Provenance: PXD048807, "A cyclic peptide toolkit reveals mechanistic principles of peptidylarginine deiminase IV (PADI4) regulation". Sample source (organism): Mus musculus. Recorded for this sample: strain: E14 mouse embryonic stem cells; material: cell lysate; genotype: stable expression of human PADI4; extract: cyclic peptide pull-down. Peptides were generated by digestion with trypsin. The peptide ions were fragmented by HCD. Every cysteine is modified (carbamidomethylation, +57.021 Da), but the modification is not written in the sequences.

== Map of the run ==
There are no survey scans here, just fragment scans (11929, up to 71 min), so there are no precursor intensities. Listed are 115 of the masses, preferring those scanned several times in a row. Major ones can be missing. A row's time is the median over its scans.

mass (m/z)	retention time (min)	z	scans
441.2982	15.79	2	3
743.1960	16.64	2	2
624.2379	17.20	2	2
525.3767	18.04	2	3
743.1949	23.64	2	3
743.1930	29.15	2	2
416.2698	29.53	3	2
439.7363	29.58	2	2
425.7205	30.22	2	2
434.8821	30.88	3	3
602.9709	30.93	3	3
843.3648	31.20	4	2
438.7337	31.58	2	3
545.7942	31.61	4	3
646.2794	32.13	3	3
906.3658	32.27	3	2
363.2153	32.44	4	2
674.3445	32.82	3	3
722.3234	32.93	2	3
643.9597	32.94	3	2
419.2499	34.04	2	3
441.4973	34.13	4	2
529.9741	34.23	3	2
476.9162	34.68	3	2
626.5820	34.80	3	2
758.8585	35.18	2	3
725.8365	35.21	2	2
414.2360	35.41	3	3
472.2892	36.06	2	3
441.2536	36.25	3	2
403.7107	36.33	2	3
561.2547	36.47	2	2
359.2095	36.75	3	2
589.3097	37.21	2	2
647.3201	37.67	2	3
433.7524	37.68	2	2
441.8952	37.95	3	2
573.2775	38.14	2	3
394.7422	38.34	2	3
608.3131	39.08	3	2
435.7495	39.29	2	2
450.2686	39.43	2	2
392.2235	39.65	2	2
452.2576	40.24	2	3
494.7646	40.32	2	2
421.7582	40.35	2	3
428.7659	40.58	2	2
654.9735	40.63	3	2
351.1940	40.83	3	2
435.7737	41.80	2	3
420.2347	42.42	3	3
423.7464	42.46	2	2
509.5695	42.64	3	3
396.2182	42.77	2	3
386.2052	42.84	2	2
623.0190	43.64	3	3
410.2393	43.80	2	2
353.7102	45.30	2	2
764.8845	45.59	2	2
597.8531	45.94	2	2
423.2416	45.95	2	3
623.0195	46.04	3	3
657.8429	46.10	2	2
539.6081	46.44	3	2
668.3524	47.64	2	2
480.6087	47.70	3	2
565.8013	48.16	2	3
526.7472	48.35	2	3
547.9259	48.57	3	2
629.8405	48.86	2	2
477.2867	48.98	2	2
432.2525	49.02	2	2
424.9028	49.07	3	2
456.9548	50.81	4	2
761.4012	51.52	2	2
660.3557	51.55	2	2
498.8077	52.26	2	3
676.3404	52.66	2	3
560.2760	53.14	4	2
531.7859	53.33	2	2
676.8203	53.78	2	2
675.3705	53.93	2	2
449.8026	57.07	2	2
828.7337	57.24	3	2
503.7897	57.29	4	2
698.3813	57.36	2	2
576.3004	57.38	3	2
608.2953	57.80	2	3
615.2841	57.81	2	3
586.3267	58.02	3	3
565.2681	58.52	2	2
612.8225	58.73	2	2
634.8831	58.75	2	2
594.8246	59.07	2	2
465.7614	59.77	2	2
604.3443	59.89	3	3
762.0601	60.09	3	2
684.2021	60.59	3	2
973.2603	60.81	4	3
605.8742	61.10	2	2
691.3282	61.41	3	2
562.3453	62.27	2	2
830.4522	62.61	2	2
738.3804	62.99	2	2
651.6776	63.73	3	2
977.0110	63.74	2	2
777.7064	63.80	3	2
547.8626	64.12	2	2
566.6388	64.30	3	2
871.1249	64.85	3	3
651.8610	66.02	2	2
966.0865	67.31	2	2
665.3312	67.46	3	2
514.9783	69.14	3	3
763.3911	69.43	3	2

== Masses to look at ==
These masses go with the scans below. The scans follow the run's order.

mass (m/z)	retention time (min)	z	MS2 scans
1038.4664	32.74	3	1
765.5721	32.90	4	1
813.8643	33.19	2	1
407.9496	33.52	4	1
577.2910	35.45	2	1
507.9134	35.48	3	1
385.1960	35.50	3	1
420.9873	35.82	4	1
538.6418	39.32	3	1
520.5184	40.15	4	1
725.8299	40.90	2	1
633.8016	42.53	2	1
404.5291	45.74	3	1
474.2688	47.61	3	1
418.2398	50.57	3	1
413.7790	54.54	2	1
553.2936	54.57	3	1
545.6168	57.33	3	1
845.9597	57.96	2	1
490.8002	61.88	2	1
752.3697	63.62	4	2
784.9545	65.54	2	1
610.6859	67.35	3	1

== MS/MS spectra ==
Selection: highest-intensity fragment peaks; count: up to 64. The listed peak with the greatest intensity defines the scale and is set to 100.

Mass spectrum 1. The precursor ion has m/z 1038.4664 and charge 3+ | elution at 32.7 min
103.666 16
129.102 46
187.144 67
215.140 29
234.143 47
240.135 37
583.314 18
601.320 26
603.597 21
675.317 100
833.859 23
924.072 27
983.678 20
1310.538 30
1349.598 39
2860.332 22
Candidate sequences: none found

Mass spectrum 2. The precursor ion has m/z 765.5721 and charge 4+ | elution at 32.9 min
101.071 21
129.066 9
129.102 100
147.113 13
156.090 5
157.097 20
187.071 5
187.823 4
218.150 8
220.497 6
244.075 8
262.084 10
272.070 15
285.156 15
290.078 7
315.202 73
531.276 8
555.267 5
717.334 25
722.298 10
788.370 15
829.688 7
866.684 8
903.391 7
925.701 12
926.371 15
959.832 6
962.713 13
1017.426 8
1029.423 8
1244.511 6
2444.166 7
Candidate sequences:
1. GVQCEGEEINCHDKQEENDAGETDPAK [0.90]
Fragment matches:
mz,ion
147.113,y(1)
218.150,y(2)
315.202,y(3)
531.276,y(5)
717.334,y(7)
788.370,y(8)
903.391,y(9)
1029.423,y(18)++
925.701,y(24)+++
157.097,b(2)
285.156,b(3)
129.102,a(2)
129.066,int AG
187.071,int EG
262.084,int CE-CO
272.070,int CE-H2O
290.078,int CE
101.071,immonium Q

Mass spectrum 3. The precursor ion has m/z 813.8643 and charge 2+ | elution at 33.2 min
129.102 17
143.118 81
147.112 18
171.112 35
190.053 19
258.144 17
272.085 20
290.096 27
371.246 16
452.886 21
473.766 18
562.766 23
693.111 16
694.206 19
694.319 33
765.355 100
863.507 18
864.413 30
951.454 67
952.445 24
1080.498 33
Candidate sequences:
1. GISSDSESVASCNSVK [0.99]
Fragment matches:
mz,ion
147.112,y(1)
694.319,y(6)
765.355,y(7)
864.413,y(8)
951.454,y(9)
1080.498,y(10)
171.112,b(2)
258.144,b(3)
129.102,y(1)-H2O
143.118,a(2)
272.085,int SSD-H2O
290.096,int SSD

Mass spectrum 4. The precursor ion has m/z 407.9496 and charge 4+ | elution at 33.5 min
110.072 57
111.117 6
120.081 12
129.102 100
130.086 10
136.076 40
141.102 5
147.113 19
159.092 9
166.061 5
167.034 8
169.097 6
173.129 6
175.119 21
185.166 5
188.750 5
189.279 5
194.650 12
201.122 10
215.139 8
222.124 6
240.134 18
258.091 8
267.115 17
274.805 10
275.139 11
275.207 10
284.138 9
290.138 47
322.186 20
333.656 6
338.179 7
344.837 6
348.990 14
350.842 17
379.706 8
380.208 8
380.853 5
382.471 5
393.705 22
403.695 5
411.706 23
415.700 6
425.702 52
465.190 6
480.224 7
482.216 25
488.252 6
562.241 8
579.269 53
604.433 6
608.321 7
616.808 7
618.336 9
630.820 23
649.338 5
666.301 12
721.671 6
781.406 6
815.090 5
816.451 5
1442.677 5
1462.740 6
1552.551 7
Candidate sequences:
1. HKNM[Oxidation]SVHLSPCFR [0.98]
Fragment matches:
mz,ion
175.119,y(1)
322.186,y(2)
482.216,y(3)
579.269,y(4)
290.138,y(4)++
666.301,y(5)
333.656,y(5)++
425.702,b(7)++
284.138,b(7)+++
350.842,b(9)+++
465.190,y(3)-NH3
562.241,y(4)-NH3
649.338,b(6)-CH4SO
403.695,p-NH3++++
338.179,int HLS
110.072,immonium H
120.081,immonium F

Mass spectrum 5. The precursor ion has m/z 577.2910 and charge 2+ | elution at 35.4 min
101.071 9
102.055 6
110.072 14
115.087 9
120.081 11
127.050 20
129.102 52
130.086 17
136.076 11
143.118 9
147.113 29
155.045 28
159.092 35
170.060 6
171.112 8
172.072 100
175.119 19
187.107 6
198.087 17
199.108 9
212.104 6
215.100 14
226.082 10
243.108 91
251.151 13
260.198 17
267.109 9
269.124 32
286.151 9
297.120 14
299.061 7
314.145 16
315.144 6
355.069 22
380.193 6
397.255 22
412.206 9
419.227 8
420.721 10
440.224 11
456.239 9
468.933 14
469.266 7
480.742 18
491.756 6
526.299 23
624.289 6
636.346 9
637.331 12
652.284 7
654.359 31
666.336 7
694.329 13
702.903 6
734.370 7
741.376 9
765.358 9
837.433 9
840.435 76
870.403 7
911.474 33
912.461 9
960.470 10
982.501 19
Candidate sequences:
1. GNAAWQEHLK [0.99]
Fragment matches:
mz,ion
147.113,y(1)
260.198,y(2)
397.255,y(3)
526.299,y(4)
654.359,y(5)
840.435,y(6)
420.721,y(6)++
911.474,y(7)
456.239,y(7)++
982.501,y(8)
491.756,y(8)++
172.072,b(2)
243.108,b(3)
314.145,b(4)
129.102,y(1)-H2O
130.086,y(1)-NH3
636.346,y(5)-H2O
637.331,y(5)-NH3
412.206,y(6)-NH3++
155.045,b(2)-NH3
226.082,b(3)-NH3
297.120,b(4)-NH3
286.151,a(4)
251.151,int HL
267.109,int EH
315.144,int WQ
380.193,int EHL
101.071,immonium Q
102.055,immonium E
110.072,immonium H
159.092,immonium W

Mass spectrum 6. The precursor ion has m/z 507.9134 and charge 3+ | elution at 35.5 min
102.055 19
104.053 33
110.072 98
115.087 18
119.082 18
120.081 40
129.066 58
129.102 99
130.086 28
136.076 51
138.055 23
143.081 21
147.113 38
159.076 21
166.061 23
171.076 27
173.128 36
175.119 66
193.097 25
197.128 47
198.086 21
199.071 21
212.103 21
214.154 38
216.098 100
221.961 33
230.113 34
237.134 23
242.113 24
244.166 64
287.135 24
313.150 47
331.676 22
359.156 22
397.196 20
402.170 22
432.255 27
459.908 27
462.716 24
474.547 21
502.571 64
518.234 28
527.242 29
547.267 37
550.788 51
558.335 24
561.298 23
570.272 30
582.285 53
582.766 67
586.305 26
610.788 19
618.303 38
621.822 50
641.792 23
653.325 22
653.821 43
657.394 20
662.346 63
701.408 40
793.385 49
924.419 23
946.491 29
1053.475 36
Candidate sequences:
1. TNAAAM[Oxidation]NMGRPFPK [0.95]
2. TNAAAMNM[Oxidation]GRPFPK [0.05]
These differ only in where the modification sits.
Fragment matches under the best match:
mz,ion
147.113,y(1)
244.166,y(2)
701.408,y(6)
946.491,y(8)
547.267,y(9)++
618.303,y(11)++
653.821,y(12)++
216.098,b(2)
287.135,b(3)
129.102,y(1)-H2O
130.086,y(1)-NH3
586.305,y(11)-CH4SO++
621.822,y(12)-CH4SO++
198.086,b(2)-H2O
199.071,b(2)-NH3
104.053,immonium M
120.081,immonium F

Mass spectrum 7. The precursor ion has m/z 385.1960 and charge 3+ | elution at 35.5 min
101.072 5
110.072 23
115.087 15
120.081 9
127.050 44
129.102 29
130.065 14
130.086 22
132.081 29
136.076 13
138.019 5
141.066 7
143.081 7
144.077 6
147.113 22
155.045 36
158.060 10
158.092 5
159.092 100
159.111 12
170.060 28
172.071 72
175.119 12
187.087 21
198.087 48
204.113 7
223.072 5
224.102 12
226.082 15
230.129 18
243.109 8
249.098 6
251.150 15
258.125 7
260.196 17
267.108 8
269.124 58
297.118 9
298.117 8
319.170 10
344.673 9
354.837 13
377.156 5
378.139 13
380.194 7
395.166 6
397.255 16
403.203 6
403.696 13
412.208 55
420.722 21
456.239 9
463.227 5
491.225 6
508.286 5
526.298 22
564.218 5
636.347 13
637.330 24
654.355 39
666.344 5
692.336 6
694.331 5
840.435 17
The same neutral mass as scan 5, in a different charge state and at about the same time. The peaks in common include scan 5's y(1), y(2), y(3), y(4), y(5), y(6), y(6)++ and y(7)++.
Candidate sequences:
1. GNAAWQEHLK [0.99]
Fragment matches:
mz,ion
147.113,y(1)
260.196,y(2)
397.255,y(3)
526.298,y(4)
654.355,y(5)
840.435,y(6)
420.722,y(6)++
456.239,y(7)++
172.071,b(2)
243.109,b(3)
129.102,y(1)-H2O
130.086,y(1)-NH3
508.286,y(4)-H2O
636.347,y(5)-H2O
637.330,y(5)-NH3
319.170,y(5)-NH3++
412.208,y(6)-NH3++
155.045,b(2)-NH3
226.082,b(3)-NH3
297.118,b(4)-NH3
144.077,a(2)
115.087,int AA-CO
143.081,int AA
230.129,int AW-CO
249.098,int EH-H2O
251.150,int HL
258.125,int AW
267.108,int EH
377.156,int QEH-H2O
380.194,int EHL
395.166,int QEH
101.072,immonium Q
110.072,immonium H
159.092,immonium W

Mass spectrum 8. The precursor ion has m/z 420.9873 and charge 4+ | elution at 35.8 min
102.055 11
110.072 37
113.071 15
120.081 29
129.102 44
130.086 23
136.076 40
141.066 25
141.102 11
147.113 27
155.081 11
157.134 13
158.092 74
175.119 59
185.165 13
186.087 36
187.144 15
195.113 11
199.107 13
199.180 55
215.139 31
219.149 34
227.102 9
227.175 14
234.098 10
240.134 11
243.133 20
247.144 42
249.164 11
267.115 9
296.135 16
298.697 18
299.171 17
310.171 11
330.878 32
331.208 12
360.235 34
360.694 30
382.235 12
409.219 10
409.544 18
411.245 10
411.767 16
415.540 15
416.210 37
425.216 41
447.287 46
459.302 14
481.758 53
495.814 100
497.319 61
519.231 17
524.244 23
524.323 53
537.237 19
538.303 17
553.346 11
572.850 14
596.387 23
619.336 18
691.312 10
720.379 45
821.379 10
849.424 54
Candidate sequences:
1. GTHPGSPGPALRPLPAR [0.99]
Fragment matches:
mz,ion
175.119,y(1)
553.346,y(5)
411.767,y(7)++
447.287,y(8)++
495.814,y(9)++
330.878,y(9)+++
524.323,y(10)++
572.850,y(11)++
382.235,y(11)+++
411.245,y(12)+++
296.135,b(3)
537.237,b(6)
691.312,b(8)
409.219,b(13)+++
158.092,y(1)-NH3
141.066,b(2)-H2O
519.231,b(6)-H2O
110.072,immonium H

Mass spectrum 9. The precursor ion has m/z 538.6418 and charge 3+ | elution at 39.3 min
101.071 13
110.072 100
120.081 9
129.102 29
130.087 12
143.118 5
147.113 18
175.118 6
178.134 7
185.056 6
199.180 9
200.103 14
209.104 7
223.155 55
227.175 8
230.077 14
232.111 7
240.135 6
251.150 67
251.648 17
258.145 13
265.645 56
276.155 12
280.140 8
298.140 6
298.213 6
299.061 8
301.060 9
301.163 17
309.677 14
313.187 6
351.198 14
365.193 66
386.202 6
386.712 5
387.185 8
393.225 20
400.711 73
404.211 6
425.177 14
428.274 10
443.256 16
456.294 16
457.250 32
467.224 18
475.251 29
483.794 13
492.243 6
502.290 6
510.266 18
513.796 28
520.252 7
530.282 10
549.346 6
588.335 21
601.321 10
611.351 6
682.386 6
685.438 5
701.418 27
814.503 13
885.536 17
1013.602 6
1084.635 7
Candidate sequences:
1. HIAAHAQAILIAQEK [0.99]
Fragment matches:
mz,ion
147.113,y(1)
276.155,y(2)
404.211,y(3)
475.251,y(4)
588.335,y(5)
701.418,y(6)
814.503,y(7)
885.536,y(8)
1013.602,y(9)
1084.635,y(10)
611.351,y(11)++
682.386,y(13)++
251.150,b(2)
393.225,b(4)
530.282,b(5)
265.645,b(5)++
601.321,b(6)
301.163,b(6)++
365.193,b(7)++
400.711,b(8)++
457.250,b(9)++
513.796,b(10)++
129.102,y(1)-H2O
130.087,y(1)-NH3
258.145,y(2)-H2O
386.202,y(3)-H2O
387.185,y(3)-NH3
223.155,a(2)
502.290,a(5)
199.180,int IL-CO
200.103,int AQ
209.104,int AH
227.175,int IL
280.140,int AAH
298.213,int AIL
313.187,int QAI
101.071,immonium Q
110.072,immonium H

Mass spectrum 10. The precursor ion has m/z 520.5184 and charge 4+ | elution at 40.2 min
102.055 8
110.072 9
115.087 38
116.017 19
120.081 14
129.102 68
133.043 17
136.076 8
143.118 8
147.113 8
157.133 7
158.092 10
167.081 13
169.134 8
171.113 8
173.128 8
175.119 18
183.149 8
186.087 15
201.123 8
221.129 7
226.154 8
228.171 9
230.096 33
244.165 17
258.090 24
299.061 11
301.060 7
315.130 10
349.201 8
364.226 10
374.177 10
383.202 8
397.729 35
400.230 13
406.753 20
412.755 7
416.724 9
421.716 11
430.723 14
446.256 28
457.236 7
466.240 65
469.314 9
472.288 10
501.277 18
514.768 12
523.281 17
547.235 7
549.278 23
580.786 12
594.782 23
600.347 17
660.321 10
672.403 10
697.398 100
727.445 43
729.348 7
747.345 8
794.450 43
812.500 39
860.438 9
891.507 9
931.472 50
Candidate sequences:
1. NSAHHISLAPCPPPVTPQR [0.99]
Fragment matches:
mz,ion
175.119,y(1)
400.230,y(3)
501.277,y(4)
600.347,y(5)
697.398,y(6)
349.201,y(6)++
794.450,y(7)
397.729,y(7)++
891.507,y(8)
446.256,y(8)++
547.235,b(5)
660.321,b(6)
747.345,b(7)
374.177,b(7)++
860.438,b(8)
430.723,b(8)++
931.472,b(9)
466.240,b(9)++
514.768,b(10)++
594.782,b(11)++
158.092,y(1)-NH3
383.202,y(3)-NH3
729.348,b(7)-H2O
421.716,b(8)-H2O++
457.236,b(9)-H2O++
173.128,int IS-CO
201.123,int IS
230.096,int PC-CO
258.090,int PC
110.072,immonium H
133.043,immonium C(cam)

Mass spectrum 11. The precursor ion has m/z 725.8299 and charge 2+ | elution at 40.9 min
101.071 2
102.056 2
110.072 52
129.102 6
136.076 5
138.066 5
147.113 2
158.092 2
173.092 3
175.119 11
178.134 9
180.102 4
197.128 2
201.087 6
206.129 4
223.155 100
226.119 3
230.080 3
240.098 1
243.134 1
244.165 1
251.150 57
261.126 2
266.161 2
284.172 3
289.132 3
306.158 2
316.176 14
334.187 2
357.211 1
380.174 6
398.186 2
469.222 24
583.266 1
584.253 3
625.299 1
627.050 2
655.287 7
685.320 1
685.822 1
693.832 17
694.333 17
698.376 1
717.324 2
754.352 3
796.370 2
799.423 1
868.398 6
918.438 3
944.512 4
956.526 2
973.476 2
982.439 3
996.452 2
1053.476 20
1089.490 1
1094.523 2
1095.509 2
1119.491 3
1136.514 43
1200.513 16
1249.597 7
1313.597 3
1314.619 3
Candidate sequences:
1. HIM[Oxidation]GQNVADYMR [0.99]
Fragment matches:
mz,ion
175.119,y(1)
306.158,y(2)
469.222,y(3)
584.253,y(4)
655.287,y(5)
754.352,y(6)
868.398,y(7)
996.452,y(8)
1053.476,y(9)
1200.513,y(10)
1313.597,y(11)
251.150,b(2)
398.186,b(3)
583.266,b(5)
796.370,b(7)
982.439,b(9)
158.092,y(1)-NH3
289.132,y(2)-NH3
1136.514,y(10)-CH4SO
1249.597,y(11)-CH4SO
334.187,b(3)-CH4SO
380.174,b(3)-H2O
918.438,b(9)-CH4SO
223.155,a(2)
693.832,p-CH4SO++
717.324,p-NH3++
261.126,int IM[Oxidation]
101.071,immonium Q
110.072,immonium H
136.076,immonium Y
694.333,p-CH4SO++ 13C

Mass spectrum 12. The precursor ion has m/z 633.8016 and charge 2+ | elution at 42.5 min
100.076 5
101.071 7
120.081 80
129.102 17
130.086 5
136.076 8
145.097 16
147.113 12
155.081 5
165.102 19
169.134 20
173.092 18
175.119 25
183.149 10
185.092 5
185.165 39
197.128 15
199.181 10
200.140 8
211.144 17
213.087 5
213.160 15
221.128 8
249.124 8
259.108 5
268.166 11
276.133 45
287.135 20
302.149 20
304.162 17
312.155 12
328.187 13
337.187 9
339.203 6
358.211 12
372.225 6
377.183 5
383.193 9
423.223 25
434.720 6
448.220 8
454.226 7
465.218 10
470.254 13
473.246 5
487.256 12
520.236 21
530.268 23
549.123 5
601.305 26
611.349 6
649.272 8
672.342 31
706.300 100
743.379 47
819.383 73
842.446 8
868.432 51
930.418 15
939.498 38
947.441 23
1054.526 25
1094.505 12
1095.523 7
Candidate sequences:
1. ATFQLGESEER [0.99]
Fragment matches:
mz,ion
175.119,y(1)
304.162,y(2)
520.236,y(4)
649.272,y(5)
706.300,y(6)
819.383,y(7)
947.441,y(8)
1094.505,y(9)
173.092,b(2)
448.220,b(4)
287.135,y(2)-NH3
930.418,y(8)-NH3
465.218,y(8)-H2O++
155.081,b(2)-H2O
302.149,b(3)-H2O
145.097,a(2)
221.128,int TF-CO
249.124,int TF
276.133,int FQ
377.183,int TFQ
101.071,immonium Q
120.081,immonium F
Looks chimeric with: LVDPVAAAGGPGSR/2 at m/z 633.84, with b(2) 213.160, b(3) 328.187, y(5) 473.246, y(6) 530.268, y(7) 601.305, y(8) 672.342, y(9) 743.379, y(10) 842.446, y(11) 939.498, y(12) 1054.526

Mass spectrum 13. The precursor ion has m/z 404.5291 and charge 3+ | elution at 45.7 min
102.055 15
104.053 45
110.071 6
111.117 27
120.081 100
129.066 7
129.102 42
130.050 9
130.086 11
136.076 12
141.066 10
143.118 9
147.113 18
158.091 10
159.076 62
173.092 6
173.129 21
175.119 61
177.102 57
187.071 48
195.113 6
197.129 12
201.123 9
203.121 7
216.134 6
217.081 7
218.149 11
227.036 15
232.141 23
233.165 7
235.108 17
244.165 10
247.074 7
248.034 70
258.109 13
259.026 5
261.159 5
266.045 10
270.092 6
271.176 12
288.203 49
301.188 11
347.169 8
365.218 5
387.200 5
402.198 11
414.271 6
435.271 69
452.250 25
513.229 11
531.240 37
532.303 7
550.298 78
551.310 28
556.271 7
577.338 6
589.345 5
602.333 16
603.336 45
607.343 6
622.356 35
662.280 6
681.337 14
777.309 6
Candidate sequences:
1. KSEGEMDFLR [0.99]
Fragment matches:
mz,ion
175.119,y(1)
288.203,y(2)
435.271,y(3)
550.298,y(4)
681.337,y(5)
216.134,b(2)
173.092,b(3)++
402.198,b(4)
531.240,b(5)
662.280,b(6)
777.309,b(7)
158.091,y(1)-NH3
271.176,y(2)-NH3
513.229,b(5)-H2O
102.055,immonium E
104.053,immonium M
120.081,immonium F

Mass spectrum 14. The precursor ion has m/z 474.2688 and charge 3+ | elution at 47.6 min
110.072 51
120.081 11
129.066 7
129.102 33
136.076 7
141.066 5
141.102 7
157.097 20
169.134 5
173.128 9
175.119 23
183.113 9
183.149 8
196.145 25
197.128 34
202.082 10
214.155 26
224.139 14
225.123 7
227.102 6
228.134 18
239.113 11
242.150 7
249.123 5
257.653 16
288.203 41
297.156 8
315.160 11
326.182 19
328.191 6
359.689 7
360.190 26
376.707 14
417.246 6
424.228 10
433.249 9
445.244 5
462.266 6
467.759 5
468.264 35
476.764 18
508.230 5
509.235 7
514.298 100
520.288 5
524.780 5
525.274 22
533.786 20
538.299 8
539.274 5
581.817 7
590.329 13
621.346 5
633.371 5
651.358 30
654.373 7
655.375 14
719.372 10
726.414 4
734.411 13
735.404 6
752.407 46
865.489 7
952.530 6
Candidate sequences:
1. QLLNSITHPEIR [0.99]
Fragment matches:
mz,ion
175.119,y(1)
288.203,y(2)
417.246,y(3)
514.298,y(4)
257.653,y(4)++
651.358,y(5)
326.182,y(5)++
752.407,y(6)
376.707,y(6)++
865.489,y(7)
433.249,y(7)++
952.530,y(8)
476.764,y(8)++
533.786,y(9)++
590.329,y(10)++
242.150,b(2)
467.759,y(8)-H2O++
524.780,y(9)-H2O++
525.274,y(9)-NH3++
581.817,y(10)-NH3++
224.139,b(2)-H2O
225.123,b(2)-NH3
538.299,b(5)-H2O
445.244,b(8)-H2O++
214.155,a(2)
468.264,p-H2O+++
202.082,int NS
227.102,int PE
228.134,int LN
239.113,int TH
110.072,immonium H

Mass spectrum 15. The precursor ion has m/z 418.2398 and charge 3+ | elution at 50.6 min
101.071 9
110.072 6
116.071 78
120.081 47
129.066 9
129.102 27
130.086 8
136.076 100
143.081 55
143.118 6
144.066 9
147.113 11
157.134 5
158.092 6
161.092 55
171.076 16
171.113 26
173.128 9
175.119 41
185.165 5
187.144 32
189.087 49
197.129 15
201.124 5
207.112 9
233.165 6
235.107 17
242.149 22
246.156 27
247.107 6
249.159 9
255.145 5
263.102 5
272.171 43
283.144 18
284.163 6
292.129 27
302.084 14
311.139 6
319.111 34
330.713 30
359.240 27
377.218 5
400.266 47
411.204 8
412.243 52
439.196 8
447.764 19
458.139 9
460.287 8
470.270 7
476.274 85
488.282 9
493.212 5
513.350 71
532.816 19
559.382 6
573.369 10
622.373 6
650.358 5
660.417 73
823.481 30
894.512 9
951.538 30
Candidate sequences:
1. STIGAYFLKPR [0.99]
Fragment matches:
mz,ion
175.119,y(1)
272.171,y(2)
400.266,y(3)
513.350,y(4)
660.417,y(5)
330.713,y(5)++
823.481,y(6)
412.243,y(6)++
894.512,y(7)
447.764,y(7)++
951.538,y(8)
476.274,y(8)++
532.816,y(9)++
189.087,b(2)
158.092,y(1)-NH3
255.145,y(2)-NH3
171.076,b(2)-H2O
284.163,b(3)-H2O
161.092,a(2)
101.071,int GA-CO
129.066,int GA
143.118,int IG-CO
171.113,int IG
207.112,int AY-CO
235.107,int AY
242.149,int IGA
283.144,int YF-CO
292.129,int GAY
311.139,int YF
439.196,int GAYF
120.081,immonium F
136.076,immonium Y

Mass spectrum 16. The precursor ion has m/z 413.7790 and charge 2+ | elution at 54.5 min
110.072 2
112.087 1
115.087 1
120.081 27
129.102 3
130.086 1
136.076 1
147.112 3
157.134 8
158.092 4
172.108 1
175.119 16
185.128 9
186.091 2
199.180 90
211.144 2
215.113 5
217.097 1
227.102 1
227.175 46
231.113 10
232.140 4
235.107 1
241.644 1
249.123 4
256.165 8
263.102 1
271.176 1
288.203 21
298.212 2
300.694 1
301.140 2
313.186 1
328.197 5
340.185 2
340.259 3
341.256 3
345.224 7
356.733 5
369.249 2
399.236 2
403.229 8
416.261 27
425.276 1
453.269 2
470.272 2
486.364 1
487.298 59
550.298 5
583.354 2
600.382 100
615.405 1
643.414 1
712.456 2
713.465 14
Candidate sequences:
1. LLLAALGR [0.99]
Fragment matches:
mz,ion
175.119,y(1)
232.140,y(2)
345.224,y(3)
416.261,y(4)
487.298,y(5)
600.382,y(6)
300.694,y(6)++
713.465,y(7)
227.175,b(2)
340.259,b(3)
158.092,y(1)-NH3
215.113,y(2)-NH3
328.197,y(3)-NH3
399.236,y(4)-NH3
470.272,y(5)-NH3
583.354,y(6)-NH3
199.180,a(2)
157.134,int LA-CO
185.128,int LA
256.165,int LAA
298.212,int LLA
313.186,int AALG
369.249,int LLAA
112.087,immonium R-NH3
Looks chimeric with: LPELLLK/2 at m/z 413.28, with y(1) 147.112, b(2) 211.144, b(3) 340.185, b(4) 453.269, y(4) 486.364, y(5) 615.405, y(6) 712.456

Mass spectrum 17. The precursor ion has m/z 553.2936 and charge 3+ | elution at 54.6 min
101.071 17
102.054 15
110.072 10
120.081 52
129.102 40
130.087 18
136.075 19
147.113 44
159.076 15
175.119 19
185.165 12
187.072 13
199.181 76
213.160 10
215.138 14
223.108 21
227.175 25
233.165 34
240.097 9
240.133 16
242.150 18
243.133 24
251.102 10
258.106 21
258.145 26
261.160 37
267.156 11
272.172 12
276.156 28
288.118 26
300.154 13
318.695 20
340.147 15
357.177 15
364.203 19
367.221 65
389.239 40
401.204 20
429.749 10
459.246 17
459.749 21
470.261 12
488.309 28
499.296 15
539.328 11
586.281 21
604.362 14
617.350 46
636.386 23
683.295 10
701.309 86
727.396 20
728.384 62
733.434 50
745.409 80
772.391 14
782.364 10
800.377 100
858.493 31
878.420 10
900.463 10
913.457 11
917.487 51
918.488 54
Candidate sequences:
1. KQEEADVIQEVLEK [0.99]
Fragment matches:
mz,ion
147.113,y(1)
276.156,y(2)
389.239,y(3)
488.309,y(4)
617.350,y(5)
745.409,y(6)
858.493,y(7)
429.749,y(7)++
586.281,b(5)
701.309,b(6)
800.377,b(7)
913.457,b(8)
129.102,y(1)-H2O
130.087,y(1)-NH3
258.145,y(2)-H2O
727.396,y(6)-H2O
728.384,y(6)-NH3
364.203,y(6)-H2O++
240.133,b(2)-NH3
120.081,b(2)-H2O++
683.295,b(6)-H2O
782.364,b(7)-H2O
159.076,int AD-CO
185.165,int VI-CO
187.072,int AD
213.160,int VI
215.138,int LE-CO
240.097,int QE-H2O
242.150,int IQ
243.133,int LE
258.106,int QE
357.177,int QEV
470.261,int VIQE
101.071,immonium Q
102.054,immonium E

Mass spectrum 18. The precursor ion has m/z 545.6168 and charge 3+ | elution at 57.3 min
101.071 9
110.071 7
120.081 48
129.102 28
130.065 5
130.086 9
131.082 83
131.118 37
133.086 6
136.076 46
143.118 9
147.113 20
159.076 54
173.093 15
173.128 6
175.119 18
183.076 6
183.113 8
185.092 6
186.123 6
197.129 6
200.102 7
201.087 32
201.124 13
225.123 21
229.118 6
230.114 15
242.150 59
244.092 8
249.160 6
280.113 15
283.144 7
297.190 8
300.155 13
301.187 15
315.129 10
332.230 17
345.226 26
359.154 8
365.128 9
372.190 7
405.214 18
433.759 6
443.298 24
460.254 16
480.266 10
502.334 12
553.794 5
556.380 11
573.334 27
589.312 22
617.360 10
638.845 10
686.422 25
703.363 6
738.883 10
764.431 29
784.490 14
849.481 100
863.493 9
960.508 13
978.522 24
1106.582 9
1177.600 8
Candidate sequences:
1. SAAEVAQDVFDAVGKK [0.99]
Fragment matches:
mz,ion
147.113,y(1)
332.230,y(3)
502.334,y(5)
617.360,y(6)
764.431,y(7)
863.493,y(8)
978.522,y(9)
1106.582,y(10)
553.794,y(10)++
1177.600,y(11)
589.312,y(11)++
638.845,y(12)++
703.363,y(13)++
738.883,y(14)++
159.076,b(2)
230.114,b(3)
359.154,b(4)
129.102,y(1)-H2O
130.086,y(1)-NH3
960.508,y(9)-H2O
131.082,a(2)
300.155,int AEV
315.129,int AQD
101.071,immonium Q
120.081,immonium F
Looks chimeric with: LQYLIDLGR/2 at m/z 545.82, with y(1) 175.119, b(2) 242.150, y(3) 345.226, b(3) 405.214, y(5) 573.334, y(6) 686.422, y(7) 849.481

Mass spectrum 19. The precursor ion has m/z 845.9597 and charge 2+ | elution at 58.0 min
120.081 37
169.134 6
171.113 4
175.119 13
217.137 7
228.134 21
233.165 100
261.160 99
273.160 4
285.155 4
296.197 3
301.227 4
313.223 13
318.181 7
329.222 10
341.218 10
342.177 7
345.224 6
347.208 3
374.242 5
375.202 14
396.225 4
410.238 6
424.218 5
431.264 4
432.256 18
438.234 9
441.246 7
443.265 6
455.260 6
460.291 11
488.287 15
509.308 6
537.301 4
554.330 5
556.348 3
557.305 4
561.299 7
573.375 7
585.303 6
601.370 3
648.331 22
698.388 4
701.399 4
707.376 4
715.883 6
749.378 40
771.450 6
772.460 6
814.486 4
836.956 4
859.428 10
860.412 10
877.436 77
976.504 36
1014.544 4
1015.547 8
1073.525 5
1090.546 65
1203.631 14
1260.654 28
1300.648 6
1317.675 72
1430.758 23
Candidate sequences:
1. LFIGGLNVQTSESGLR [0.99]
Fragment matches:
mz,ion
175.119,y(1)
345.224,y(3)
432.256,y(4)
561.299,y(5)
648.331,y(6)
749.378,y(7)
877.436,y(8)
976.504,y(9)
1090.546,y(10)
1203.631,y(11)
1260.654,y(12)
1317.675,y(13)
1430.758,y(14)
715.883,y(14)++
261.160,b(2)
374.242,b(3)
431.264,b(4)
488.287,b(5)
601.370,b(6)
814.486,b(8)
859.428,y(8)-H2O
860.412,y(8)-NH3
1073.525,y(10)-NH3
1300.648,y(13)-NH3
707.376,y(14)-NH3++
698.388,b(7)-NH3
233.165,a(2)
460.291,a(5)
573.375,a(6)
836.956,p-H2O++
171.113,int IG
228.134,int LN
285.155,int GLN
318.181,int FIG
341.218,int IGGL
342.177,int NVQ
375.202,int FIGG
455.260,int LNVQ
120.081,immonium F

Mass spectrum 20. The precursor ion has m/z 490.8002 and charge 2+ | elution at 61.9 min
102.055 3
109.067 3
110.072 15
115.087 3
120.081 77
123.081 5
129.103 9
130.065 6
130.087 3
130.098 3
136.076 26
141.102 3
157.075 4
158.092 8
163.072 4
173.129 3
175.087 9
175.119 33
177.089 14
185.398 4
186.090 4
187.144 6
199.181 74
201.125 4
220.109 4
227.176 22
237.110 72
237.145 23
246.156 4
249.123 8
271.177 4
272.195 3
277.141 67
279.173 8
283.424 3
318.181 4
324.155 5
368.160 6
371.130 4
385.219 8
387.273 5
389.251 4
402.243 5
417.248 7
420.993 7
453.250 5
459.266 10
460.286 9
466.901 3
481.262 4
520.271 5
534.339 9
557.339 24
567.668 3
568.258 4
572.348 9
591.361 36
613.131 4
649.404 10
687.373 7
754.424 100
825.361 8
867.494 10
Candidate sequences:
1. LLYGFLVR [0.99]
Fragment matches:
mz,ion
175.119,y(1)
387.273,y(3)
534.339,y(4)
591.361,y(5)
754.424,y(6)
227.176,b(2)
158.092,y(1)-NH3
199.181,a(2)
318.181,int GFL
368.160,int YGF
417.248,int GFLV
120.081,immonium F
136.076,immonium Y

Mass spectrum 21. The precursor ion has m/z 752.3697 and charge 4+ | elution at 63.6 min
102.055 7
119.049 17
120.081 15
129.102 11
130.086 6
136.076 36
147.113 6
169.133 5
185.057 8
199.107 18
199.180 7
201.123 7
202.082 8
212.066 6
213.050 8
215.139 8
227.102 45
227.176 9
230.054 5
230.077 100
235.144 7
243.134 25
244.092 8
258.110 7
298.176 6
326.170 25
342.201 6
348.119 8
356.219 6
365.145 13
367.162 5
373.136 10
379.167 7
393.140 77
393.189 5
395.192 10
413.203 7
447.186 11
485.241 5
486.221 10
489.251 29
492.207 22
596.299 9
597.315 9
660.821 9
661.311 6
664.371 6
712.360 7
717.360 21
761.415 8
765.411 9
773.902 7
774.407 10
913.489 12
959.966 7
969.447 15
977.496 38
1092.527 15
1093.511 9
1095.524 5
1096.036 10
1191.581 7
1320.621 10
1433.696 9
Candidate sequences:
1. DNYVPEVSALDQEIIEVDPDTKEM[Oxidation]LK [0.99]
Fragment matches:
mz,ion
147.113,y(1)
664.371,y(5)
765.411,y(6)
977.496,y(8)
489.251,y(8)++
1092.527,y(9)
1191.581,y(10)
596.299,y(10)++
1320.621,y(11)
660.821,y(11)++
1433.696,y(12)
717.360,y(12)++
773.902,y(13)++
959.966,y(16)++
1095.524,y(19)++
230.077,b(2)
393.140,b(3)
492.207,b(4)
129.102,y(1)-H2O
130.086,y(1)-NH3
212.066,b(2)-H2O
213.050,b(2)-NH3
202.082,a(2)
365.145,a(3)
199.107,int PE-CO
199.180,int II-CO
215.139,int EI-CO
227.102,int PE
227.176,int II
243.134,int EI
244.092,int DQ
258.110,int QE
326.170,int VPE
342.201,int IEV
356.219,int EII
373.136,int DQE
413.203,int PEVS
486.221,int LDQE
102.055,immonium E
136.076,immonium Y
774.407,y(13)++ 13C

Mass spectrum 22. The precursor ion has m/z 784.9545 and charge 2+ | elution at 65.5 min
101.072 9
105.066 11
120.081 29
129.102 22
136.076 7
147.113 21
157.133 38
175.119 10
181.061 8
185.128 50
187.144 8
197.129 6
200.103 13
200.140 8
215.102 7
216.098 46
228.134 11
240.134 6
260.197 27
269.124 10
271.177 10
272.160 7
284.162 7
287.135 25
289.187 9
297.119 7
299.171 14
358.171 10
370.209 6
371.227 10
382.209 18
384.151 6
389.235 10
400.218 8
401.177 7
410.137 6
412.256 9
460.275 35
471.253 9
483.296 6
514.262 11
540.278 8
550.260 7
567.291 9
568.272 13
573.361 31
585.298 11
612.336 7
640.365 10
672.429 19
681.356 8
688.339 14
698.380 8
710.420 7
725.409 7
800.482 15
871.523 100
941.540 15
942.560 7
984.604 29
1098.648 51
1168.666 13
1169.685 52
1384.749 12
Candidate sequences:
1. LASQANIAQVLAELK [0.99]
Fragment matches:
mz,ion
147.113,y(1)
260.197,y(2)
389.235,y(3)
460.275,y(4)
573.361,y(5)
672.429,y(6)
800.482,y(7)
871.523,y(8)
984.604,y(9)
1098.648,y(10)
1169.685,y(11)
185.128,b(2)
272.160,b(3)
400.218,b(4)
471.253,b(5)
585.298,b(6)
698.380,b(7)
129.102,y(1)-H2O
371.227,y(3)-H2O
640.365,y(12)-H2O++
382.209,b(4)-H2O
567.291,b(6)-H2O
568.272,b(6)-NH3
681.356,b(7)-NH3
157.133,a(2)
200.103,int QA
200.140,int NI-CO
216.098,int SQ
228.134,int NI
269.124,int ASQ-H2O
287.135,int ASQ
299.171,int ANI
358.171,int ASQA
370.209,int ANIA
401.177,int SQAN
412.256,int IAQV
101.072,immonium Q

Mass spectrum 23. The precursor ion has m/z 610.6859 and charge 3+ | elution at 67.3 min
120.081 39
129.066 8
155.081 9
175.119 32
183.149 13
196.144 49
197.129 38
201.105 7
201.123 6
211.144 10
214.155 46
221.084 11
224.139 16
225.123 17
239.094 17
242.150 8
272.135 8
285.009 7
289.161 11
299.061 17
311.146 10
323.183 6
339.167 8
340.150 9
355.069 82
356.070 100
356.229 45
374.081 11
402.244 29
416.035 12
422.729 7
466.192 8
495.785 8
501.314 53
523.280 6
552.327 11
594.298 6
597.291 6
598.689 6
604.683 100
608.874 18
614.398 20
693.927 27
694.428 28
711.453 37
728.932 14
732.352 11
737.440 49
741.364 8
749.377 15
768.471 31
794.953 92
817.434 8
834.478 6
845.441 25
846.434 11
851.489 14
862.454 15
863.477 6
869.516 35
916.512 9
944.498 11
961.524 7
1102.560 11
Candidate sequences: none found

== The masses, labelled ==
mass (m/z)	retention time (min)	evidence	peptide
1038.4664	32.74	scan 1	no label
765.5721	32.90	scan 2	GVQCEGEEINCHDKQEENDAGETDPAK
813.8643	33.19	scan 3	GISSDSESVASCNSVK
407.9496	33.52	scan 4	HKNM[Oxidation]SVHLSPCFR
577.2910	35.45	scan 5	GNAAWQEHLK
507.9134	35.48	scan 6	TNAAAM[Oxidation]NMGRPFPK (site uncertain)
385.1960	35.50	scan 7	GNAAWQEHLK
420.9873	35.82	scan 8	GTHPGSPGPALRPLPAR
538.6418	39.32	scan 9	HIAAHAQAILIAQEK
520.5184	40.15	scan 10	NSAHHISLAPCPPPVTPQR
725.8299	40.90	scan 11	HIM[Oxidation]GQNVADYMR
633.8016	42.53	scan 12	ATFQLGESEER
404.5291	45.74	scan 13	KSEGEMDFLR
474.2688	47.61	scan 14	QLLNSITHPEIR
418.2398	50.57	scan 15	STIGAYFLKPR
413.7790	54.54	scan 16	LLLAALGR
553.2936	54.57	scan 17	KQEEADVIQEVLEK
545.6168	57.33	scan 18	SAAEVAQDVFDAVGKK
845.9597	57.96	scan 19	LFIGGLNVQTSESGLR
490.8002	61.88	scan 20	LLYGFLVR
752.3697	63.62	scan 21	DNYVPEVSALDQEIIEVDPDTKEM[Oxidation]LK
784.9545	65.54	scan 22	LASQANIAQVLAELK
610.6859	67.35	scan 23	no label